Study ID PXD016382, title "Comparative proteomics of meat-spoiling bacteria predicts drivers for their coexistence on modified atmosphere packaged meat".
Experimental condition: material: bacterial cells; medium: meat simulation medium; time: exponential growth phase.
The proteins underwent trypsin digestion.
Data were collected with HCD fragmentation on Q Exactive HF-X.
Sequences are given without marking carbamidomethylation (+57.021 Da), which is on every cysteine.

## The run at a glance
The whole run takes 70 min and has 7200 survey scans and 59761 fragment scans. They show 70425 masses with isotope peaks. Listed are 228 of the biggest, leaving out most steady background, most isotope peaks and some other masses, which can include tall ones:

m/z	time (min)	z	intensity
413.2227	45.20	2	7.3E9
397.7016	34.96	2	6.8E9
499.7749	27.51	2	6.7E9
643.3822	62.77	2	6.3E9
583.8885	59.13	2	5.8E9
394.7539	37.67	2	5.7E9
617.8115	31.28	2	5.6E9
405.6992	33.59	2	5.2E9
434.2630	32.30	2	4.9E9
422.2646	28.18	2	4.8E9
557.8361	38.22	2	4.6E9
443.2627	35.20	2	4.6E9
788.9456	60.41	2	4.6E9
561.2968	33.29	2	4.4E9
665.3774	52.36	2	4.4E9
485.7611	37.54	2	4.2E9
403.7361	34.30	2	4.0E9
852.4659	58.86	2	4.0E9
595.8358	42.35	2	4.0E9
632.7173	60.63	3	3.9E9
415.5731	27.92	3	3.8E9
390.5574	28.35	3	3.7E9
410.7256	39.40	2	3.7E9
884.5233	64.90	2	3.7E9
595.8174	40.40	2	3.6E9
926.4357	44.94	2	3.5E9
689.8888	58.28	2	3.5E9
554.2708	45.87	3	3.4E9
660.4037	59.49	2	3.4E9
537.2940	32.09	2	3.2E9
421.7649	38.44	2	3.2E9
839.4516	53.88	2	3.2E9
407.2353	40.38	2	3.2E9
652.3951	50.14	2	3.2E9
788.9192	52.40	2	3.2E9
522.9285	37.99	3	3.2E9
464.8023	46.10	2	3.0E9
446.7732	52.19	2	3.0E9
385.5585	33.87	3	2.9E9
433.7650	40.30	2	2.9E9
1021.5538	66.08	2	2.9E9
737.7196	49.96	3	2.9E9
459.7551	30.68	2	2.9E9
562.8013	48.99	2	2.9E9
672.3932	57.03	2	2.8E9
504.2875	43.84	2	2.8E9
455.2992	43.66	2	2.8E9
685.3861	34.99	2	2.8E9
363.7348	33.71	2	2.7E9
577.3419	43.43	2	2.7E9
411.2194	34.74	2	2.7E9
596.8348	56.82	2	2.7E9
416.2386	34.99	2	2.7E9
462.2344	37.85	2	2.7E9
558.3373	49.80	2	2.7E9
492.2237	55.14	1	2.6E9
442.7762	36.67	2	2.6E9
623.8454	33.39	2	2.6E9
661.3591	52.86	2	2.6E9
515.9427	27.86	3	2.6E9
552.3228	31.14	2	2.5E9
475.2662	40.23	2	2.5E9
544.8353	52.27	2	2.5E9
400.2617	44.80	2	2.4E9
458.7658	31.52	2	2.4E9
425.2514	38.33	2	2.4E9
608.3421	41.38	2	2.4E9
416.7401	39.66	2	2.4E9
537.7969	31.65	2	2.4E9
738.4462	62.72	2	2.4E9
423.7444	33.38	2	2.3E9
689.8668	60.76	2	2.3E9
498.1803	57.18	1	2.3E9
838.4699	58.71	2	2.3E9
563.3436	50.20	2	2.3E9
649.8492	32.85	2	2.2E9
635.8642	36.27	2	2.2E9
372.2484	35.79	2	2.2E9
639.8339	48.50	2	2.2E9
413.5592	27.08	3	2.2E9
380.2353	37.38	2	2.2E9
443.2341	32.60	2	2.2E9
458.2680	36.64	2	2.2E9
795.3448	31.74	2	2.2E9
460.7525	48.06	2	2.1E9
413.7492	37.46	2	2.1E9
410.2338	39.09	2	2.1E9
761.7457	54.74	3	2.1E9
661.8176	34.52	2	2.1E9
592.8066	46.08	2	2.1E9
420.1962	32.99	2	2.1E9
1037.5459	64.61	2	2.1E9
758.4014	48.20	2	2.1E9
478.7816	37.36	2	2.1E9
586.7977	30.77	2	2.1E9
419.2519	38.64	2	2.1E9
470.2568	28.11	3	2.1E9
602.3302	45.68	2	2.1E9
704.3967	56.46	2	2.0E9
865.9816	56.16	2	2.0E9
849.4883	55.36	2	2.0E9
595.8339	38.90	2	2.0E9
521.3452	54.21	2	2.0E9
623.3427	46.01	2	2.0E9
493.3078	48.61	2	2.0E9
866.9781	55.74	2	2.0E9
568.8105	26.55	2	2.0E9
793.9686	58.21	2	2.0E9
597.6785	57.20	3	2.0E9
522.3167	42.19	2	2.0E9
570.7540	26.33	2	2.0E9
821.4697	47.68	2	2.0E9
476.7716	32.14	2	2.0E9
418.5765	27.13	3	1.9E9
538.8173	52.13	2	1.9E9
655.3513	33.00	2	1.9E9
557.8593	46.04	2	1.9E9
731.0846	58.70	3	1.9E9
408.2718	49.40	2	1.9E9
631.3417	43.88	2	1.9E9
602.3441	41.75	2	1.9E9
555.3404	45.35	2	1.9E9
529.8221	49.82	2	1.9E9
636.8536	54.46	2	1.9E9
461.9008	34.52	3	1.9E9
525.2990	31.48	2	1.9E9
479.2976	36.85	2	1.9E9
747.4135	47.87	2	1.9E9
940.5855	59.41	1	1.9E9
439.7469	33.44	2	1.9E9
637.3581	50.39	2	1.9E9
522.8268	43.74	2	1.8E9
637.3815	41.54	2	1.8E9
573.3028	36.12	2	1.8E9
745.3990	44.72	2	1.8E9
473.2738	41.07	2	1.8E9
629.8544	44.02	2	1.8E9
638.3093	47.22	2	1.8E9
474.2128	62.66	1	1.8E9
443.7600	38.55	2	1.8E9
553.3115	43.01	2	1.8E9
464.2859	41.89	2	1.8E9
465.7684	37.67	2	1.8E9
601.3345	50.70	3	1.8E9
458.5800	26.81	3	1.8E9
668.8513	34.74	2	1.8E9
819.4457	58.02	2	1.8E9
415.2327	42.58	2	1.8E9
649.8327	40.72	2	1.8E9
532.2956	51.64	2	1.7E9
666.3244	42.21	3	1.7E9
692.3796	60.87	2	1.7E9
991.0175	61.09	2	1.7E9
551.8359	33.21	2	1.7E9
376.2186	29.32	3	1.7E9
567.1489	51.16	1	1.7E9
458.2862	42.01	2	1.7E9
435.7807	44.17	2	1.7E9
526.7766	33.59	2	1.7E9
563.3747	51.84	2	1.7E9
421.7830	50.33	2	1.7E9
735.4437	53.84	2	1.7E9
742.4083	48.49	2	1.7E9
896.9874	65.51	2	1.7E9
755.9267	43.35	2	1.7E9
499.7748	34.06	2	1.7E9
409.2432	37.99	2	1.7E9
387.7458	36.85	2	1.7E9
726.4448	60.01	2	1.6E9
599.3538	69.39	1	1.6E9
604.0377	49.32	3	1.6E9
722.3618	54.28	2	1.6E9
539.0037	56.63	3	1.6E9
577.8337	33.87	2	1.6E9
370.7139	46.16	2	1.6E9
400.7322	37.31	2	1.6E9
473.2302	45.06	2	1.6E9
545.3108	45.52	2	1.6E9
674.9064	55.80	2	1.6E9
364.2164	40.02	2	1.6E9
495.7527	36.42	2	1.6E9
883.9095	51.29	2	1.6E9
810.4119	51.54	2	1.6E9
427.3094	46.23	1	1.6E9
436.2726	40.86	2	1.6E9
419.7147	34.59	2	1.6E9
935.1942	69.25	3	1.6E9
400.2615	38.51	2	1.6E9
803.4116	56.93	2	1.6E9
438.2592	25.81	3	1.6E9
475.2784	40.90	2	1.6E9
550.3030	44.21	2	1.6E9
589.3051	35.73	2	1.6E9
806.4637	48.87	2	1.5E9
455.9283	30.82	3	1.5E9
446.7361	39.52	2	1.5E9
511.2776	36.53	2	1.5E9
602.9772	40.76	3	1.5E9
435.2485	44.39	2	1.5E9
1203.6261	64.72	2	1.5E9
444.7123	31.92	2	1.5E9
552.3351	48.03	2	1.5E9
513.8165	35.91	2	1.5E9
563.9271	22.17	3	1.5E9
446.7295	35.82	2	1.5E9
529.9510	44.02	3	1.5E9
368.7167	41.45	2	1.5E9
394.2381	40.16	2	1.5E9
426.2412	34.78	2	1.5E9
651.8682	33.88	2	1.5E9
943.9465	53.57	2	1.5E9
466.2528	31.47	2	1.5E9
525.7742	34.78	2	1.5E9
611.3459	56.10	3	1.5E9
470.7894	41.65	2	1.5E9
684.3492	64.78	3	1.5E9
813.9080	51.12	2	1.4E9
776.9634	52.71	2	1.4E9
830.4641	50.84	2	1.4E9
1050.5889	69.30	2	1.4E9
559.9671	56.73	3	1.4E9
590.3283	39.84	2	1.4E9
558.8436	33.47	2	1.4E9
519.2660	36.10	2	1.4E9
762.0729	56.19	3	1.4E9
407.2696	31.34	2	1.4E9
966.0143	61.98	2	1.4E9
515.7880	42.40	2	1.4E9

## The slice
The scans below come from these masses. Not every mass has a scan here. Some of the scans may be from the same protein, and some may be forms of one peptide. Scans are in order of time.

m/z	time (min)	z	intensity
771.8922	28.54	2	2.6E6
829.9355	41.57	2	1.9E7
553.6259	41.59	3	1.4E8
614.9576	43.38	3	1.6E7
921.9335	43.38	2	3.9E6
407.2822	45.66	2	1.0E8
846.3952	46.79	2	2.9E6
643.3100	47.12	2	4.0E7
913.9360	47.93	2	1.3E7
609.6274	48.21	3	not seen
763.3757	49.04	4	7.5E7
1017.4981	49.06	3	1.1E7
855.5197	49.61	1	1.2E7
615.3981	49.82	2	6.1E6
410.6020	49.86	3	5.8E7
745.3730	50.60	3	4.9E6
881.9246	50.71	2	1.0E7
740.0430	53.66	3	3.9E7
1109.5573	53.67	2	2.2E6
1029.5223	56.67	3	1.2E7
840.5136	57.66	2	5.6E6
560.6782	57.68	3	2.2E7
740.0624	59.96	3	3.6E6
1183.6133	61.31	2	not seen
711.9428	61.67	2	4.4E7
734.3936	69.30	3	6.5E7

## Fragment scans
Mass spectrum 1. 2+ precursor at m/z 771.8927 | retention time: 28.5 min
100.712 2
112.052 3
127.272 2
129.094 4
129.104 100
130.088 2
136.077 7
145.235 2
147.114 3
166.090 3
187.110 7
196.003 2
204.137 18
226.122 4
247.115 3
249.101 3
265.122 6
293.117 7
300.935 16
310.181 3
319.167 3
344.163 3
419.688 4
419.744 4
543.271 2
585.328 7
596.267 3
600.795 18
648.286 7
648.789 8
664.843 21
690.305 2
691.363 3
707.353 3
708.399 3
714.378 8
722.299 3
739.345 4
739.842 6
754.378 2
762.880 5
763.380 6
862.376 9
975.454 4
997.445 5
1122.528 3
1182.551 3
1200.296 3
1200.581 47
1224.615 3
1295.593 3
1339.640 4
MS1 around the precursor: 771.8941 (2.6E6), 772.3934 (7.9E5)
Top hit: DVKPQIHENYDGK
Certainty: 0.99
Source protein: Peptidase T (pepT, A0A1D2LGF3)
Peak annotations: y1 = 147.114; y2 = 204.137; y3 = 319.167; y5 = 596.267; y7 = 862.376; y8 = 975.454; y10 = 1200.581; y10++ = 600.795; y11++ = 664.843; y12++ = 714.378; b10 = 1224.615; b11 = 1339.640; y1-H2O = 129.104; y1-NH3 = 130.088; y9-H2O++ = 543.271; y10-H2O = 1182.551; a2 = 187.110; precursor-H2O++ = 762.880; precursor-NH3++ = 763.380; int PQ = 226.122; Imm-Y = 136.077

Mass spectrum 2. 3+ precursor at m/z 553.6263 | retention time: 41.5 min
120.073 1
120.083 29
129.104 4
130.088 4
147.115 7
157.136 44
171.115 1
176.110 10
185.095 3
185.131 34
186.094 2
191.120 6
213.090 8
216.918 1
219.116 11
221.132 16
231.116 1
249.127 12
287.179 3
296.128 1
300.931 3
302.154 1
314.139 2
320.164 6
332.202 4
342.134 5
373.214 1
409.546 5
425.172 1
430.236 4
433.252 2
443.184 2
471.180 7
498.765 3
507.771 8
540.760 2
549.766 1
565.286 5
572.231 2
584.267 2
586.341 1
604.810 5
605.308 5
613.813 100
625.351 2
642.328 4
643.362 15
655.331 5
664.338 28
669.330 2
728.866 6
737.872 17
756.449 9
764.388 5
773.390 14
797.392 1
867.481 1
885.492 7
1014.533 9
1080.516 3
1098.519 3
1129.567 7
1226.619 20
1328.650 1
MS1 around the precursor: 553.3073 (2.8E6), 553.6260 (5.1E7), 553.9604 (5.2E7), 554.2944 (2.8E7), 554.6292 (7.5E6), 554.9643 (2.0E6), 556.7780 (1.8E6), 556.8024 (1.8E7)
Top hit: IAFTPDEEIGRGPEK
Certainty: 0.99
Source protein: Peptidase T (pepT, A0A1D2LGF3)
Peak annotations: y1 = 147.115; y3 = 373.214; y4 = 430.236; y5 = 586.341; y6 = 643.362; y7 = 756.449; y8 = 885.492; y9 = 1014.533; y9++ = 507.771; y10 = 1129.567; y10++ = 565.286; y11 = 1226.619; y11++ = 613.813; y12++ = 664.338; y13++ = 737.872; y14++ = 773.390; b2 = 185.131; b3 = 332.202; b4 = 433.252; y1-H2O = 129.104; y1-NH3 = 130.088; y6-H2O = 625.351; y8-H2O = 867.481; y9-H2O++ = 498.765; y11-H2O++ = 604.810; y12-H2O++ = 655.331; y13-H2O++ = 728.866; y14-H2O++ = 764.388; a2 = 157.136; int IG = 171.115; int PD-CO = 185.095; int AF-CO = 191.120; int PD = 213.090; int AF = 219.116; int FT-CO = 221.132; int FT-H2O = 231.116; int FT = 249.127; int TPD-H2O = 296.128; int AFT-H2O = 302.154; int TPD = 314.139; int AFT = 320.164; int PDE = 342.134; int TPDE = 443.184; int PDEE = 471.180; int PDEEI = 584.267; Imm-F = 120.083; y11-H2O++ isotope = 605.308

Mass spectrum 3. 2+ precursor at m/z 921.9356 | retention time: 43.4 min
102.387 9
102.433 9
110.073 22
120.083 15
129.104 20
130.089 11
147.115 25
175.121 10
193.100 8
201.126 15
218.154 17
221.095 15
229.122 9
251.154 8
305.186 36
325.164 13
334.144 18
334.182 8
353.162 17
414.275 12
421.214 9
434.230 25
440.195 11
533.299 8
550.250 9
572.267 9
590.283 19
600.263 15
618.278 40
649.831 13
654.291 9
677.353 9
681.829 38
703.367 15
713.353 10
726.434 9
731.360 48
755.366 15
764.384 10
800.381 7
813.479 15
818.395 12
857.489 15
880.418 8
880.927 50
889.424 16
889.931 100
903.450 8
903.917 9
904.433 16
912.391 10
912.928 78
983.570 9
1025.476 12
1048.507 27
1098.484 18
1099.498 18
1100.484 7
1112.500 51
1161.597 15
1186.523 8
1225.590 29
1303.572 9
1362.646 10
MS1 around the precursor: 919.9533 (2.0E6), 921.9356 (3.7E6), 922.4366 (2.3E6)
Top hit: EGFFHLSNM(+15.99)SGSVESAK
Certainty: 0.99
Source protein: Peptidase T (pepT, A0A1D2LGF3)
Peak annotations: y1 = 147.115; y2 = 218.154; y3 = 305.186; y4 = 434.230; y5 = 533.299; y7 = 677.353; y8 = 764.384; y10 = 1025.476; y11 = 1112.500; y12 = 1225.590; y13 = 1362.646; y13++ = 681.829; y14++ = 755.366; b3 = 334.144; b5 = 618.278; b6 = 731.360; b7 = 818.395; y1-H2O = 129.104; y1-NH3 = 130.089; y2-NH3 = 201.126; y11-CH4SO = 1048.507; y12-CH4SO = 1161.597; y13-CH4SO++ = 649.831; b5-H2O = 600.263; b6-H2O = 713.353; b7-H2O = 800.381; a5 = 590.283; a6 = 703.367; precursor-CH4SO++ = 889.931; precursor-H2O++ = 912.928; int VE = 229.122; int HL = 251.154; Imm-H = 110.073; Imm-F = 120.083

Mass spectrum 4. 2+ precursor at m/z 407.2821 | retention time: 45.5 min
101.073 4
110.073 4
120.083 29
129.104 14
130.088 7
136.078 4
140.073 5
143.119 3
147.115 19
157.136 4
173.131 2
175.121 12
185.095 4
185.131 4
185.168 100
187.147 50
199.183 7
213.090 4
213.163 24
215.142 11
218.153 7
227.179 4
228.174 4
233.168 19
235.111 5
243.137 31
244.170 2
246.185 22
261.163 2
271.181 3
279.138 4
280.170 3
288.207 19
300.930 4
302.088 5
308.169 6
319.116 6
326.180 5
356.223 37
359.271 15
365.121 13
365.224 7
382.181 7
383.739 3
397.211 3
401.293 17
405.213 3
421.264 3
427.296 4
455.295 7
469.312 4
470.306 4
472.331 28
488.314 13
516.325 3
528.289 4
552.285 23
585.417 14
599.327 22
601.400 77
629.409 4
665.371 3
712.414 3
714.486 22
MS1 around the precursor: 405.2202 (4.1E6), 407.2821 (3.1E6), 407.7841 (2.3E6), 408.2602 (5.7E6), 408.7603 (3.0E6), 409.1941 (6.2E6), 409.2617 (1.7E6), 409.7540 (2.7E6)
Top hit: VIIEIVK
Certainty: 0.60
Lower-ranked matches: VIIELVK (0.35)
Mass alone cannot separate the I and L versions.
Source protein: Peptidase T (pepT, A0A1D2LGF3)
Peak annotations for the leading candidate: y1 = 147.115; y2 = 246.185; y3 = 359.271; y4 = 488.314; y5 = 601.400; y6 = 714.486; b2 = 213.163; b4 = 455.295; y1-H2O = 129.104; y1-NH3 = 130.088; y2-H2O = 228.174; y4-H2O = 470.306; a2 = 185.168; a4 = 427.296; int IIE = 356.223; int IIEI = 469.312

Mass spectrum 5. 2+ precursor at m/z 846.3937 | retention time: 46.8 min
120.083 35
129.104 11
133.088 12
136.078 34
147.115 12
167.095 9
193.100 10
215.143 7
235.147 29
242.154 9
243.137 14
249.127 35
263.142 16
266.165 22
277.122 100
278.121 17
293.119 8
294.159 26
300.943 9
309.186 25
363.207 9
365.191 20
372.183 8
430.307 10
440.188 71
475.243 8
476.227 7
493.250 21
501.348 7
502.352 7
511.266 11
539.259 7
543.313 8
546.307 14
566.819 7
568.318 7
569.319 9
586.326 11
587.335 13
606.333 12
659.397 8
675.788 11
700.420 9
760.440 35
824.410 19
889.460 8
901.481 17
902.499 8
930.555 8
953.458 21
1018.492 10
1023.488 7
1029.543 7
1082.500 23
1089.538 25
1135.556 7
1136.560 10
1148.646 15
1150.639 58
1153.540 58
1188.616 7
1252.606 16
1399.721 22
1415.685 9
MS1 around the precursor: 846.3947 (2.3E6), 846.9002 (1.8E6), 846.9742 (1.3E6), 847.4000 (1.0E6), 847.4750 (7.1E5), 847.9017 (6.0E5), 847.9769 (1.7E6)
Top hit: FEYVAEESMIQAM(+15.99)K
Certainty: 0.90
Source protein: Peptidase T (pepT, A0A1D2LGF3)
Peak annotations: y1 = 147.115; y3 = 365.191; y4 = 493.250; y5 = 606.333; y7 = 824.410; y8 = 953.458; y9 = 1082.500; y10 = 1153.540; y11 = 1252.606; y12 = 1415.685; b2 = 277.122; b3 = 440.188; b4 = 539.259; y1-H2O = 129.104; y4-H2O = 475.243; y4-NH3 = 476.227; y8-CH4SO = 889.460; y10-CH4SO = 1089.538; y11-CH4SO = 1188.616; a2 = 249.127; a4 = 511.266; int YV-CO = 235.147; int IQ = 242.154; int YV = 263.142; int EY = 293.119; Imm-F = 120.083; Imm-Y = 136.078

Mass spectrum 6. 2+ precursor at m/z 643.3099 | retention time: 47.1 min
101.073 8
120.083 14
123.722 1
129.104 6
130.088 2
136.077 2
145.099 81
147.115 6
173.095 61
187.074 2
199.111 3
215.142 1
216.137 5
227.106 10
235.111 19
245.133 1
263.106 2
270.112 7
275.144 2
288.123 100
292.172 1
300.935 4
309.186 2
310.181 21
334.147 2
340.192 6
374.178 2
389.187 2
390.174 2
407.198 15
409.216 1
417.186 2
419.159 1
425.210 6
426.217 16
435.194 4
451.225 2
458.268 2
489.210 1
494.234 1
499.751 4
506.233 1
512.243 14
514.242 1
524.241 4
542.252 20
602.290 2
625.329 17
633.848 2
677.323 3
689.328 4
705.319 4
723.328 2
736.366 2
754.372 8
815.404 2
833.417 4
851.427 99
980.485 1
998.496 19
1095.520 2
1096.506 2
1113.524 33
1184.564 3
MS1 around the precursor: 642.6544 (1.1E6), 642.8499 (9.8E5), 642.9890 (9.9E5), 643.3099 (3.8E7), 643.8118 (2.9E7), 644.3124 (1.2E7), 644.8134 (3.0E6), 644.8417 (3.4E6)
Top hit: TADFPELSDYK
Certainty: 0.99
Source protein: Peptidase T (pepT, A0A1D2LGF3)
Peak annotations: y1 = 147.115; y2 = 310.181; y3 = 425.210; y4 = 512.243; y5 = 625.329; y6 = 754.372; y7 = 851.427; y7++ = 426.217; y8 = 998.496; y8++ = 499.751; y9 = 1113.524; y10 = 1184.564; b2 = 173.095; b3 = 288.123; b4 = 435.194; y1-H2O = 129.104; y1-NH3 = 130.088; y2-H2O = 292.172; y3-H2O = 407.198; y4-H2O = 494.234; y6-H2O = 736.366; y7-H2O = 833.417; y8-H2O = 980.485; y9-H2O = 1095.520; y9-NH3 = 1096.506; b3-H2O = 270.112; b4-H2O = 417.186; b5-H2O = 514.242; a2 = 145.099; int AD = 187.074; int PE-CO = 199.111; int PE = 227.106; int DF-CO = 235.111; int FP = 245.133; int DF = 263.106; int ADF = 334.147; int PEL = 340.192; int FPE = 374.178; int PELSD = 542.252; int PELSDY = 705.319; Imm-F = 120.083; Imm-Y = 136.077

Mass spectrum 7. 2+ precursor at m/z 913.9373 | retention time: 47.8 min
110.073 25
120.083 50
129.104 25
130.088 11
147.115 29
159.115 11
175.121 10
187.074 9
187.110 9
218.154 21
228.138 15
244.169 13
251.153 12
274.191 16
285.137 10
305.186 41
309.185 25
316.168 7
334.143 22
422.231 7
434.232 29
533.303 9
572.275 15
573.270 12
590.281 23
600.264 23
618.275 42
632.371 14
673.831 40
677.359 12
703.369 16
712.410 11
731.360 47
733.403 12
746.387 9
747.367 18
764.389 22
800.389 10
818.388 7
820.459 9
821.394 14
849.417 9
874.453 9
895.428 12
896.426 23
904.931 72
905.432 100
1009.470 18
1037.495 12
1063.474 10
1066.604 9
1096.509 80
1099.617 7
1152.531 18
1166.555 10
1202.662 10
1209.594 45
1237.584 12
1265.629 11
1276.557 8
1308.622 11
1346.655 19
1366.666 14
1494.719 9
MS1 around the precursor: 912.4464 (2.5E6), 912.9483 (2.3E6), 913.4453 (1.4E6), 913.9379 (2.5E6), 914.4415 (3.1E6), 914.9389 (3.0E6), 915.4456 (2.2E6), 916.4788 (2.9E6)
Compared with scan 3, this peptide measures about 16.00 Da lighter. Shared peaks include that scan's b7, y1, y2, y3, y4, y5, y7 and y8. Shifted by that mass, divided by the ion's charge: that scan's y10 to 1009.470, y11 to 1096.509, y12 to 1209.594, y13 to 1346.655, y13++ to 673.831.
Top hit: EGFFHLSNMSGSVESAK
Certainty: 0.99
Source protein: Peptidase T (pepT, A0A1D2LGF3)
Peak annotations: y1 = 147.115; y2 = 218.154; y3 = 305.186; y4 = 434.232; y5 = 533.303; y7 = 677.359; y8 = 764.389; y9 = 895.428; y10 = 1009.470; y11 = 1096.509; y12 = 1209.594; y13 = 1346.655; y13++ = 673.831; y14++ = 747.367; y16++ = 849.417; b2 = 187.074; b3 = 334.143; b5 = 618.275; b6 = 731.360; b7 = 818.388; b9 = 1063.474; y1-H2O = 129.104; y1-NH3 = 130.088; y8-H2O = 746.387; b5-H2O = 600.264; b7-H2O = 800.389; b12-H2O = 1276.557; a5 = 590.281; a6 = 703.369; precursor-H2O++ = 904.931; precursor-NH3++ = 905.432; int SV-CO = 159.115; int SV = 187.110; int HL = 251.153; int FH = 285.137; Imm-H = 110.073; Imm-F = 120.083

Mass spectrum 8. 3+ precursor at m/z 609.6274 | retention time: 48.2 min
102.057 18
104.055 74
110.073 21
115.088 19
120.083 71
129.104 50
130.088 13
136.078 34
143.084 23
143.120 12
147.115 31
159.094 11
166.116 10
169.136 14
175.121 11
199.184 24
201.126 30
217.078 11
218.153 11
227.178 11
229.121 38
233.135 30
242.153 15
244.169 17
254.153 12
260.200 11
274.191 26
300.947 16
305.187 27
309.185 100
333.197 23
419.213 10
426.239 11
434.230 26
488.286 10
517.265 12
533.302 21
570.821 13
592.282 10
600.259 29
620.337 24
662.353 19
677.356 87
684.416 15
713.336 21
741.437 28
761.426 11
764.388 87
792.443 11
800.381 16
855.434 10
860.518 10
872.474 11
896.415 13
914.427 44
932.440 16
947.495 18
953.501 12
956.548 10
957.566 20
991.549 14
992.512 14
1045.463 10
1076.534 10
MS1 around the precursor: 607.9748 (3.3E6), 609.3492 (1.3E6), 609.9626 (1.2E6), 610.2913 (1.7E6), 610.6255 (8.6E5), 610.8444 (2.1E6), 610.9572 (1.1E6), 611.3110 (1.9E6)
The same neutral mass as scan 7, at another charge and at about the same time. Recurring here: scan 7's y1, y2, y3, y4, y5, y7 and y8.
Top hit: EGFFHLSNMSGSVESAK
Certainty: 0.99
Source protein: Peptidase T (pepT, A0A1D2LGF3)
Peak annotations: y1 = 147.115; y2 = 218.153; y3 = 305.187; y4 = 434.230; y5 = 533.302; y6 = 620.337; y7 = 677.356; y8 = 764.388; b8 = 932.440; y1-H2O = 129.104; y1-NH3 = 130.088; y2-NH3 = 201.126; b5-H2O = 600.259; b7-H2O = 800.381; b8-H2O = 914.427; b9-H2O = 1045.463; a1 = 102.057; int VE = 229.121; Imm-M = 104.055; Imm-H = 110.073; Imm-F = 120.083
Probably co-isolated: MTVGHVTQVMGPVVDVR (3+), giving y1 = 175.121; y2 = 274.191; y4 = 488.286; y6 = 684.416; y7 = 741.437; y8 = 872.474; b9 = 953.501

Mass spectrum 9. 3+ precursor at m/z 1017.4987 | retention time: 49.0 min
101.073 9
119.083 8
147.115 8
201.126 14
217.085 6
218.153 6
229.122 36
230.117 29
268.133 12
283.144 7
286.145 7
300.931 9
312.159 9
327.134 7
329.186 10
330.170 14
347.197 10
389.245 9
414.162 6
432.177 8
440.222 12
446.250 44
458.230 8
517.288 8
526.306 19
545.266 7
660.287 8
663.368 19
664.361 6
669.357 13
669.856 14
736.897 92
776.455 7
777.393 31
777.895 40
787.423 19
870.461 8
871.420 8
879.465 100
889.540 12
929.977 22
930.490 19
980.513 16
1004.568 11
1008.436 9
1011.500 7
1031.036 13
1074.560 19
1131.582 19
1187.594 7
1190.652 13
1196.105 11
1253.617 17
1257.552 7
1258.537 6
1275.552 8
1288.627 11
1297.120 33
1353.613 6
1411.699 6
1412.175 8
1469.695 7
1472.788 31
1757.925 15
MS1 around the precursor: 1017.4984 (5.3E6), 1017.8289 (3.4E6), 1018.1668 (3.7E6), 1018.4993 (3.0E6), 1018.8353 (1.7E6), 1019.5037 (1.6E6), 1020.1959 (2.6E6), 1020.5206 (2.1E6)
Top hit: IDTQSDENSTTTPSTPGQWDLLHHLEK
Certainty: 0.99
Source protein: Peptidase T (pepT, A0A1D2LGF3)
Peak annotations: y1 = 147.115; y3 = 389.245; y4 = 526.306; y5 = 663.368; y6 = 776.455; y7 = 889.540; y8 = 1004.568; y9 = 1190.652; y12 = 1472.788; y12++ = 736.897; y13++ = 787.423; y15 = 1757.925; y15++ = 879.465; y17++ = 980.513; y18++ = 1031.036; y19++ = 1074.560; y20++ = 1131.582; y21++ = 1196.105; y22++ = 1253.617; y23++ = 1297.120; y25++ = 1411.699; b2 = 229.122; b3 = 330.170; b4 = 458.230; b5 = 545.266; b6 = 660.287; y15-H2O++ = 870.461; y21-NH3++ = 1187.594; y23-NH3++ = 1288.627; b3-H2O = 312.159; b4-H2O = 440.222; b12-H2O = 1275.552; a2 = 201.126; precursor-H2O+++ = 1011.500; int DT = 217.085; int TQ = 230.117; int TPS-H2O = 268.133; int PGQ = 283.144; int TPS = 286.145; int DTQS = 432.177; Imm-Q = 101.073

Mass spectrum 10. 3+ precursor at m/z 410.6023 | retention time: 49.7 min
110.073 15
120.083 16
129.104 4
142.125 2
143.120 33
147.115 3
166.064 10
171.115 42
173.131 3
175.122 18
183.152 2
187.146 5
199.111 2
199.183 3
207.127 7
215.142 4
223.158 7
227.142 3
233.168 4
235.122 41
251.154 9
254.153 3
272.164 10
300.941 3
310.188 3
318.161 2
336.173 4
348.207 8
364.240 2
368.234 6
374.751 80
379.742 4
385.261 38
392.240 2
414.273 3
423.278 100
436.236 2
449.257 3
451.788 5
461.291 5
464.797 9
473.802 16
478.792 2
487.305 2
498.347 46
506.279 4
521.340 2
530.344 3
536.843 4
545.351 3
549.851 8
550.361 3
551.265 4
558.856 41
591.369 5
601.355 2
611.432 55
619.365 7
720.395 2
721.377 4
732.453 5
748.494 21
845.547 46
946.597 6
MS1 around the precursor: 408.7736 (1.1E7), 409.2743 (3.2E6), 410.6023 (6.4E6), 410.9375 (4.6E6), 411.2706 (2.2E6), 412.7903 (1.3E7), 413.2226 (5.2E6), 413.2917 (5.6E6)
Top hit: LGITPHIIPIR
Certainty: 0.99
Source protein: Peptidase T (pepT, A0A1D2LGF3)
Peak annotations: y1 = 175.122; y3 = 385.261; y4 = 498.347; y5 = 611.432; y6 = 748.494; y6++ = 374.751; y7 = 845.547; y7++ = 423.278; y8 = 946.597; y8++ = 473.802; y9++ = 530.344; y10++ = 558.856; b2 = 171.115; b6 = 619.365; b6++ = 310.188; b7 = 732.453; y3-NH3 = 368.234; y8-H2O++ = 464.797; y9-H2O++ = 521.340; y10-H2O++ = 549.851; b6-H2O = 601.355; a2 = 143.120; a6 = 591.369; int IT-CO = 187.146; int TP = 199.111; int PH-CO = 207.127; int IT = 215.142; int HI-CO = 223.158; int PH = 235.122; int HI = 251.154; int GIT-H2O = 254.153; int GIT = 272.164; int TPH-H2O = 318.161; int TPH = 336.173; int PHI = 348.207; int HII = 364.240; int ITPH = 449.257; int PHII = 461.291; Imm-H = 110.073

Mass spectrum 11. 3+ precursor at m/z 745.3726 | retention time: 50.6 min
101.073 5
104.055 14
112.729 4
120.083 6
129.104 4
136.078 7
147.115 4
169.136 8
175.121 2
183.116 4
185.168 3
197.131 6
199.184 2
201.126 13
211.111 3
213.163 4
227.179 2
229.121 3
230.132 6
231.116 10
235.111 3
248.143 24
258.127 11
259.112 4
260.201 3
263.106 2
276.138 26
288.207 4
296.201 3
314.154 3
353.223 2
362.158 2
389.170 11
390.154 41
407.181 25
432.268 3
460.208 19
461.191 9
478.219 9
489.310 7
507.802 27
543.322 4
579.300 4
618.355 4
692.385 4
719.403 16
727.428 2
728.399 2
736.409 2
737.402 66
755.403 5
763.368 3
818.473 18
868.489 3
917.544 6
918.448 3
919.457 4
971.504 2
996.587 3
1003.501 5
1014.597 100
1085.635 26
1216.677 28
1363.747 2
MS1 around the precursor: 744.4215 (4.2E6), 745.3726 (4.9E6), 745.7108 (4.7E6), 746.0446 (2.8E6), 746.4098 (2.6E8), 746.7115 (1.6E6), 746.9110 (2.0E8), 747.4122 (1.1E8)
Top hit: EVGLTDVHLDENGYLM(+15.99)GTVR
Certainty: 0.90
Source protein: Peptidase T (pepT, A0A1D2LGF3)
Peak annotations: y1 = 175.121; y5 = 579.300; y6 = 692.385; y16++ = 918.448; y18++ = 1003.501; b2 = 229.121; y18-CH4SO++ = 971.504; b2-H2O = 211.111; a2 = 201.126; Imm-M = 104.055; Imm-Y = 136.078

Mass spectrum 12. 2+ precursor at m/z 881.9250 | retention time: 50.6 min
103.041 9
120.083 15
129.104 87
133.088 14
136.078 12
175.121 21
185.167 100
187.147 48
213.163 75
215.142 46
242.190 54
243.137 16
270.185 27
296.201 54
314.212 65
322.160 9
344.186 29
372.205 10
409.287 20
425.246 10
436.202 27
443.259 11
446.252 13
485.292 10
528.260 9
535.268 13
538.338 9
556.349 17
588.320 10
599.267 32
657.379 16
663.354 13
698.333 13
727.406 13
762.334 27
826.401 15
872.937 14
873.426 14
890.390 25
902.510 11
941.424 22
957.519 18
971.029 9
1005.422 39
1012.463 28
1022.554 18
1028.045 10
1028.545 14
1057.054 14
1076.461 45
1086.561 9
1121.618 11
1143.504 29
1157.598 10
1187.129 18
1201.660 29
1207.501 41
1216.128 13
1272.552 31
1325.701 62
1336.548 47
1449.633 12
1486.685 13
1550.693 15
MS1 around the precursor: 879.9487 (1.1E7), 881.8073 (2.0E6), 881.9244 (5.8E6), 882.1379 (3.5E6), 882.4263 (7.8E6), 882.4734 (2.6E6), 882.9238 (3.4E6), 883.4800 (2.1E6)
Top hit: VITIEMADQYYNM(+15.99)R
Certainty: 0.99
Source protein: Peptidase T (pepT, A0A1D2LGF3)
Peak annotations: y1 = 175.121; y2 = 322.160; y3 = 436.202; y4 = 599.267; y5 = 762.334; y6 = 890.390; y7 = 1005.422; y8 = 1076.461; y9 = 1207.501; y10 = 1336.548; y11 = 1449.633; y12 = 1550.693; b2 = 213.163; b3 = 314.212; y3-CH4SO = 372.205; y4-CH4SO = 535.268; y5-CH4SO = 698.333; y7-CH4SO = 941.424; y8-CH4SO = 1012.463; y9-CH4SO = 1143.504; y10-CH4SO = 1272.552; y12-CH4SO = 1486.685; b3-H2O = 296.201; b4-H2O = 409.287; a2 = 185.167; int IT-CO = 187.147; int IT = 215.142; int IE = 243.137; int TIE = 344.186; Imm-Y = 136.078

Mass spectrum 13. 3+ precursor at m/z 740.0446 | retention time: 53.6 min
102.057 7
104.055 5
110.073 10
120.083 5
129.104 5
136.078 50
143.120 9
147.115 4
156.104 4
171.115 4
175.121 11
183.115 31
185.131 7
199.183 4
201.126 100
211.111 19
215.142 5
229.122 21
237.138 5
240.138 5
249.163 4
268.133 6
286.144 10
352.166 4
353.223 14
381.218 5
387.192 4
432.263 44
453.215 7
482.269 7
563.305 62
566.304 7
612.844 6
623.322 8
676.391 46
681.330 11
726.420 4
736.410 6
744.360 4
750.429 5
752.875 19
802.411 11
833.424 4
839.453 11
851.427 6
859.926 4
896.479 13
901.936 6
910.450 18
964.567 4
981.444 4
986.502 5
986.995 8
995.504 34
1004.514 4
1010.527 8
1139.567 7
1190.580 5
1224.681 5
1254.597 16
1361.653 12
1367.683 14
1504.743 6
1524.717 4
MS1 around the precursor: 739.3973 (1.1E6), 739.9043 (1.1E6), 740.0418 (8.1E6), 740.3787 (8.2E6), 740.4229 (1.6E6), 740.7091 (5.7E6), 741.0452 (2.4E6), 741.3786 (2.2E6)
Against scan 11, this peptide measures about 15.98 Da lighter. Shared peaks include that scan's b2 and y1. Shifted by that mass, divided by the ion's charge: scan 11's y5 to 563.305, y6 to 676.391, y16++ to 910.450, y18++ to 995.504.
Top hit: EVGLTDVHLDENGYLMGTVR
Certainty: 0.99
Source protein: Peptidase T (pepT, A0A1D2LGF3)
Peak annotations: y1 = 175.121; y4 = 432.263; y5 = 563.305; y6 = 676.391; y7 = 839.453; y8 = 896.479; y9 = 1010.527; y10 = 1139.567; y11 = 1254.597; y12 = 1367.683; y13 = 1504.743; y13++ = 752.875; y14++ = 802.411; y15++ = 859.926; y16++ = 910.450; y18++ = 995.504; b2 = 229.122; b3 = 286.144; y13-NH3++ = 744.360; y16-NH3++ = 901.936; y18-H2O++ = 986.502; y18-NH3++ = 986.995; b2-H2O = 211.111; b3-H2O = 268.133; b4-H2O = 381.218; b5-H2O = 482.269; b8-H2O = 833.424; b11-H2O = 1190.580; b13-H2O = 1361.653; b13-H2O++ = 681.330; b14-H2O = 1524.717; a1 = 102.057; a2 = 201.126; int GL-CO = 143.120; int GL = 171.115; int LT = 215.142; int VH = 237.138; int DVH = 352.166; int GLTD = 387.192; int TDVH = 453.215; Imm-M = 104.055; Imm-H = 110.073; Imm-Y = 136.078

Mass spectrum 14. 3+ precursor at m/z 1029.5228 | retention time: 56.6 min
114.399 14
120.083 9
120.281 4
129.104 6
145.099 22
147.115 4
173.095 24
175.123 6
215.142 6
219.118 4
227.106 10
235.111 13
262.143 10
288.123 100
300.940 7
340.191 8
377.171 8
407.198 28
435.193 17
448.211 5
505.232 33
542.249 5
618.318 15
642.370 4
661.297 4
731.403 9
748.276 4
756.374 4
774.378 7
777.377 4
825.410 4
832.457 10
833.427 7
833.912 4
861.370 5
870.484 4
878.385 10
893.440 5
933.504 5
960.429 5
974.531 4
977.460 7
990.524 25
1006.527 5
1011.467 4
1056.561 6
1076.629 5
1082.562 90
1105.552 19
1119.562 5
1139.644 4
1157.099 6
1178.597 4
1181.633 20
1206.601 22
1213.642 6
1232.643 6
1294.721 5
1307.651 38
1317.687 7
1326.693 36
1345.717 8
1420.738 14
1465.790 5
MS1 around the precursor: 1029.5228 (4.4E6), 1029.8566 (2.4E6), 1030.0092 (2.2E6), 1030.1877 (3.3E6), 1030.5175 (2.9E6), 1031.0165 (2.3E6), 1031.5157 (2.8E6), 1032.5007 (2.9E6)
Against scan 6, the neutral mass is about 1800.94 Da heavier. Recurring here: scan 6's b2, b3, b4 and y1. Shifted by that mass, divided by the ion's charge: scan 6's y7++ to 1326.693 (y25++ here).
Top hit: TADFPELSDYKGQTLITTDGTTLLGADDK
Certainty: 0.99
Source protein: Peptidase T (pepT, A0A1D2LGF3)
Peak annotations: y1 = 147.115; y2 = 262.143; y3 = 377.171; y4 = 448.211; y5 = 505.232; y6 = 618.318; y7 = 731.403; y8 = 832.457; y9 = 933.504; y10 = 990.524; y11 = 1105.552; y12 = 1206.601; y13 = 1307.651; y14 = 1420.738; y19++ = 974.531; y22++ = 1157.099; y23++ = 1213.642; y25++ = 1326.693; b2 = 173.095; b3 = 288.123; b4 = 435.193; b6 = 661.297; b7 = 774.378; b14++ = 777.377; b15++ = 833.912; y1-H2O = 129.104; y25-H2O++ = 1317.687; b7-H2O = 756.374; a2 = 145.099; a4 = 407.198; int TL = 215.142; int PE = 227.106; int PEL = 340.191; Imm-F = 120.083

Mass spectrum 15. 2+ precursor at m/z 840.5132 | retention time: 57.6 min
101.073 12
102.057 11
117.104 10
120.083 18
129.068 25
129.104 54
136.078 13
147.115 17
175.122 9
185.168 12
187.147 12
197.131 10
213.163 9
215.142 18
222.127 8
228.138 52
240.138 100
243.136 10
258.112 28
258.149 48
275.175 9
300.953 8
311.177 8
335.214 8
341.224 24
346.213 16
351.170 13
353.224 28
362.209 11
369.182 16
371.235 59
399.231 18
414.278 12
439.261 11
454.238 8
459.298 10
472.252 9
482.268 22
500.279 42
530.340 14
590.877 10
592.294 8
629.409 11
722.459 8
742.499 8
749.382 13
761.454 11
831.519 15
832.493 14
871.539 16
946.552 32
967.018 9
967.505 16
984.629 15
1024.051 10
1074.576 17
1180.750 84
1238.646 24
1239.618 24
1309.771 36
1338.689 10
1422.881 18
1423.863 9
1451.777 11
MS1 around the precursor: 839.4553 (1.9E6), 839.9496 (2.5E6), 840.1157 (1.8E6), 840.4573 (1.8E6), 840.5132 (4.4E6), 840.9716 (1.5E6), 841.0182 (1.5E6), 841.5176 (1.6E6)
Top hit: EKIEPVIEIVALAQK
Certainty: 0.99
Source protein: Peptidase T (pepT, A0A1D2LGF3)
Peak annotations: y1 = 147.115; y2 = 275.175; y3 = 346.213; y4 = 459.298; y5 = 530.340; y6 = 629.409; y7 = 742.499; y8 = 871.539; y9 = 984.629; y11 = 1180.750; y11++ = 590.877; y13 = 1422.881; b2 = 258.149; b3 = 371.235; b4 = 500.279; y1-H2O = 129.104; b2-H2O = 240.138; b3-H2O = 353.224; b4-H2O = 482.268; a1 = 102.057; precursor-H2O++ = 831.519; int VI-CO = 185.168; int PV = 197.131; int VI = 213.163; int IE-CO = 215.142; int IE = 243.136; int IEPV = 439.261; Imm-Q = 101.073

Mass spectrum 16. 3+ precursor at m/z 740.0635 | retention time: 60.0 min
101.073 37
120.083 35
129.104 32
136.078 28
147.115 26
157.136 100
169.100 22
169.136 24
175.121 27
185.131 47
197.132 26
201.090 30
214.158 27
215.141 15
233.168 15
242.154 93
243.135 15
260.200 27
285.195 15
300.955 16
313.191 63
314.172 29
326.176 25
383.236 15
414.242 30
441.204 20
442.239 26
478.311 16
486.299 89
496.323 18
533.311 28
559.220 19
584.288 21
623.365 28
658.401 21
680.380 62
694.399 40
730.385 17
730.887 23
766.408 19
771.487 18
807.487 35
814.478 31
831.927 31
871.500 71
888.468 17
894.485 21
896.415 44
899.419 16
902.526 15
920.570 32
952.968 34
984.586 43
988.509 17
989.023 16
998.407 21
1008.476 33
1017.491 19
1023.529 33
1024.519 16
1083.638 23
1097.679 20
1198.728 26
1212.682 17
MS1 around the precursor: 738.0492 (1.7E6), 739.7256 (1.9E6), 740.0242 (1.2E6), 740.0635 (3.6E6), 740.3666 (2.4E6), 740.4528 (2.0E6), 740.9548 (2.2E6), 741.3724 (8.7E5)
Top hit: AGIAEIMTAM(+15.99)EYLIAHPEIK as its M+1 isotope
Certainty: 0.90
Lower-ranked matches: AGIAEIM(+15.99)TAMEYLIAHPEIK as its M+1 isotope (0.05)
Same sequence; the site is what is uncertain.
Source protein: Peptidase T (pepT, A0A1D2LGF3)
Peak annotations for the leading candidate: y1 = 147.115; y2 = 260.200; y4 = 486.299; y5 = 623.365; y6 = 694.399; y7 = 807.487; y8 = 920.570; y9 = 1083.638; y10 = 1212.682; y13++ = 766.408; y14++ = 831.927; y15++ = 888.468; y17++ = 988.509; b3 = 242.154; b4 = 313.191; b5 = 442.239; y1-H2O = 129.104; y9-H2O++ = 533.311; a2 = 101.073; a3 = 214.158; a4 = 285.195; a5 = 414.242; Imm-Y = 136.078

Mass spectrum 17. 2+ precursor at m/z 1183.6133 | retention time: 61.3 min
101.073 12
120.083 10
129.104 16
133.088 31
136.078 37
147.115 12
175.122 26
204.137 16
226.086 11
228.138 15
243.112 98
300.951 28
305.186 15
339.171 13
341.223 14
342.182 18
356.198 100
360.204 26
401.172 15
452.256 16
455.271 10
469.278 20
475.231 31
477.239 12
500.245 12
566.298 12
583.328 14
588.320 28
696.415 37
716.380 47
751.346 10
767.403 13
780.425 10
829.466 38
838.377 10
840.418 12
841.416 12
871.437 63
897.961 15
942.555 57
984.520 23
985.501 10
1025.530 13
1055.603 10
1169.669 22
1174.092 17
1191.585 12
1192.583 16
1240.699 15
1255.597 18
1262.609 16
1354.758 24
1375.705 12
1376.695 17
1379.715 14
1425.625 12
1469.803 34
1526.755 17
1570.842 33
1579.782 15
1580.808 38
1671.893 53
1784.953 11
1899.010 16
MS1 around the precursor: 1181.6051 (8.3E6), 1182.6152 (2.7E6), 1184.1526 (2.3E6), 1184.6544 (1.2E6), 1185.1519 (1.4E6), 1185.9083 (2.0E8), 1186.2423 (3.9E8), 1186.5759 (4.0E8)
Top hit: GDLDVATIGFLAHVDTATDFTGK as its M+2 isotope
Certainty: 0.90
Source protein: Peptidase T (pepT, A0A1D2LGF3)
Peak annotations: y1 = 147.115; y2 = 204.137; y3 = 305.186; y4 = 452.256; y8 = 840.418; y11 = 1191.585; y12 = 1262.609; y13 = 1375.705; y15 = 1579.782; b4 = 401.172; b5 = 500.245; y1-H2O = 129.104; b8-H2O = 767.403; precursor-NH3++ = 1174.092; Imm-F = 120.083; y8 isotope = 841.416; y11 isotope = 1192.583

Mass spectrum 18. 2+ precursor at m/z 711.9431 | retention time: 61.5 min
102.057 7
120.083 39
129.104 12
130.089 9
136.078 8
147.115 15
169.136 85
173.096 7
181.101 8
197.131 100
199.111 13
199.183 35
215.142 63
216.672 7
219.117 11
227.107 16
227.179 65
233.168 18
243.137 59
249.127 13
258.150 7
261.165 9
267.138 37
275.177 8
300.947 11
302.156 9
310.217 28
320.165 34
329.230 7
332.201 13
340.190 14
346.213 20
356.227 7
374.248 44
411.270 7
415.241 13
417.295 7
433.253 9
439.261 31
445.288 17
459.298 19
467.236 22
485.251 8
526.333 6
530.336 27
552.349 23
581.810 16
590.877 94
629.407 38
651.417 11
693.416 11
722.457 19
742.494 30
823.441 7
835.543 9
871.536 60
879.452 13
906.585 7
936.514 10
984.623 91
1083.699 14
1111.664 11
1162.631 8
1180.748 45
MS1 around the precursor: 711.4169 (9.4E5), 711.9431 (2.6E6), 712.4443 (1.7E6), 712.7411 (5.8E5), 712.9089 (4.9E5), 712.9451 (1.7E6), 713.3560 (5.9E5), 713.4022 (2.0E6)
Against scan 15, this peptide measures about 257.14 Da lighter. Recurring here: that scan's y4, y5, y6, y7, y8, y9, y11 and y11++. Shifted by that mass: scan 15's b4 to 243.137 (b2 here).
Top hit: IEPVIEIVALAQK
Certainty: 0.99
Source protein: Peptidase T (pepT, A0A1D2LGF3)
Peak annotations: y1 = 147.115; y2 = 275.177; y3 = 346.213; y4 = 459.298; y5 = 530.336; y6 = 629.407; y7 = 742.494; y8 = 871.536; y9 = 984.623; y10 = 1083.699; y11 = 1180.748; y11++ = 590.877; b2 = 243.137; b3 = 340.190; b4 = 439.261; b5 = 552.349; y1-H2O = 129.104; y1-NH3 = 130.089; y2-NH3 = 258.150; a2 = 215.142; int PV-CO = 169.136; int PV = 197.131; int EP-CO = 199.111; int EP = 227.107; int PVI = 310.217; int PVIEIV = 651.417; Imm-E = 102.057

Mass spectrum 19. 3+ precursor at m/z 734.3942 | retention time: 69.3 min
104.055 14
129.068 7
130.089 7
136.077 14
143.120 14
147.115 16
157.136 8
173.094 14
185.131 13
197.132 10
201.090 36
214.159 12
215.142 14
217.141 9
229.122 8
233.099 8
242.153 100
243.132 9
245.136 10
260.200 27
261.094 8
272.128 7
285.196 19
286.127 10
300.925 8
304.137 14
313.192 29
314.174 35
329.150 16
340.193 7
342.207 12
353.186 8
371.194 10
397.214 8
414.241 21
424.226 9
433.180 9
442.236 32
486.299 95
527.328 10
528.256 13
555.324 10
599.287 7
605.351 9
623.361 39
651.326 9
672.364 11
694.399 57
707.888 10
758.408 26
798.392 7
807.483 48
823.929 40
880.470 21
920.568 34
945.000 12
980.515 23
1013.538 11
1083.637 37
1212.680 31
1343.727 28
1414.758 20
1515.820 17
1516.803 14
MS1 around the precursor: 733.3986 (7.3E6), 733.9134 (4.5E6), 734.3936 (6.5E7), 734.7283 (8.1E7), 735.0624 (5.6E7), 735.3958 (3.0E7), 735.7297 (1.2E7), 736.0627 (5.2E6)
Top hit: AGIAEIMTAMEYLIAHPEIK
Certainty: 0.99
Source protein: Peptidase T (pepT, A0A1D2LGF3)
Peak annotations: y1 = 147.115; y2 = 260.200; y4 = 486.299; y5 = 623.361; y6 = 694.399; y7 = 807.483; y8 = 920.568; y9 = 1083.637; y10 = 1212.680; y11 = 1343.727; y11++ = 672.364; y12 = 1414.758; y12++ = 707.888; y13 = 1515.820; y13++ = 758.408; y14++ = 823.929; y15++ = 880.470; y16++ = 945.000; y17++ = 980.515; b2 = 129.068; b3 = 242.153; b4 = 313.192; b5 = 442.236; b6 = 555.324; y1-NH3 = 130.089; y5-H2O = 605.351; b5-H2O = 424.226; a3 = 214.159; a4 = 285.196; a5 = 414.241; a6 = 527.328; int IA-CO = 157.136; int TA = 173.094; int IA = 185.131; int AE = 201.090; int IM-CO = 217.141; int MT = 233.099; int IM = 245.136; int ME = 261.094; int MTA-H2O = 286.127; int MTA = 304.137; int IAE = 314.174; int PEI = 340.193; int TAME = 433.180; Imm-M = 104.055; Imm-Y = 136.077

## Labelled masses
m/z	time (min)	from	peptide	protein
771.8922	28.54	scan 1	DVKPQIHENYDGK	pepT
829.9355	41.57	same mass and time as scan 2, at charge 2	IAFTPDEEIGRGPEK	pepT
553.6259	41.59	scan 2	IAFTPDEEIGRGPEK	pepT
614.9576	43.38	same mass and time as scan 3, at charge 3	EGFFHLSNM(+15.99)SGSVESAK	pepT
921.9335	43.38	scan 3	EGFFHLSNM(+15.99)SGSVESAK	pepT
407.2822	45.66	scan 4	VIIEIVK (I or L uncertain)	pepT
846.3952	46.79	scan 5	FEYVAEESMIQAM(+15.99)K	pepT
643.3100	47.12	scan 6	TADFPELSDYK	pepT
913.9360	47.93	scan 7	EGFFHLSNMSGSVESAK	pepT
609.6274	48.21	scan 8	EGFFHLSNMSGSVESAK	pepT
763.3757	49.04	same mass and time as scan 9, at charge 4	IDTQSDENSTTTPSTPGQWDLLHHLEK	pepT
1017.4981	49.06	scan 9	IDTQSDENSTTTPSTPGQWDLLHHLEK	pepT
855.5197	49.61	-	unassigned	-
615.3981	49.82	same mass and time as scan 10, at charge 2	LGITPHIIPIR	pepT
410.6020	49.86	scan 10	LGITPHIIPIR	pepT
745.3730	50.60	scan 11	EVGLTDVHLDENGYLM(+15.99)GTVR	pepT
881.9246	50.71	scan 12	VITIEMADQYYNM(+15.99)R	pepT
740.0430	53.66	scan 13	EVGLTDVHLDENGYLMGTVR	pepT
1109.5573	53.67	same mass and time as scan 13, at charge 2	EVGLTDVHLDENGYLMGTVR	pepT
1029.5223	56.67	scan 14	TADFPELSDYKGQTLITTDGTTLLGADDK	pepT
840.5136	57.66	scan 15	EKIEPVIEIVALAQK	pepT
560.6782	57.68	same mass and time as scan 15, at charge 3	EKIEPVIEIVALAQK	pepT
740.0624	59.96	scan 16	AGIAEIMTAM(+15.99)EYLIAHPEIK as its M+1 isotope (site uncertain)	pepT
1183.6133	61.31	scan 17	GDLDVATIGFLAHVDTATDFTGK as its M+2 isotope	pepT
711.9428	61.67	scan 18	IEPVIEIVALAQK	pepT
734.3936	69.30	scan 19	AGIAEIMTAMEYLIAHPEIK	pepT

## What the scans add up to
- Scans 1, 2, 3, 4, 5, 6, 7, 8, 9, 10, 11, 12, 13, 14, 15, 16, 17, 18 and 19: 15 peptides of Peptidase T (pepT, A0A1D2LGF3). These scans cover residues 15-41, 45-100, 114-162, 168-182, 259-275, 310-338, 343-353 and 382-402 of its 406 residues.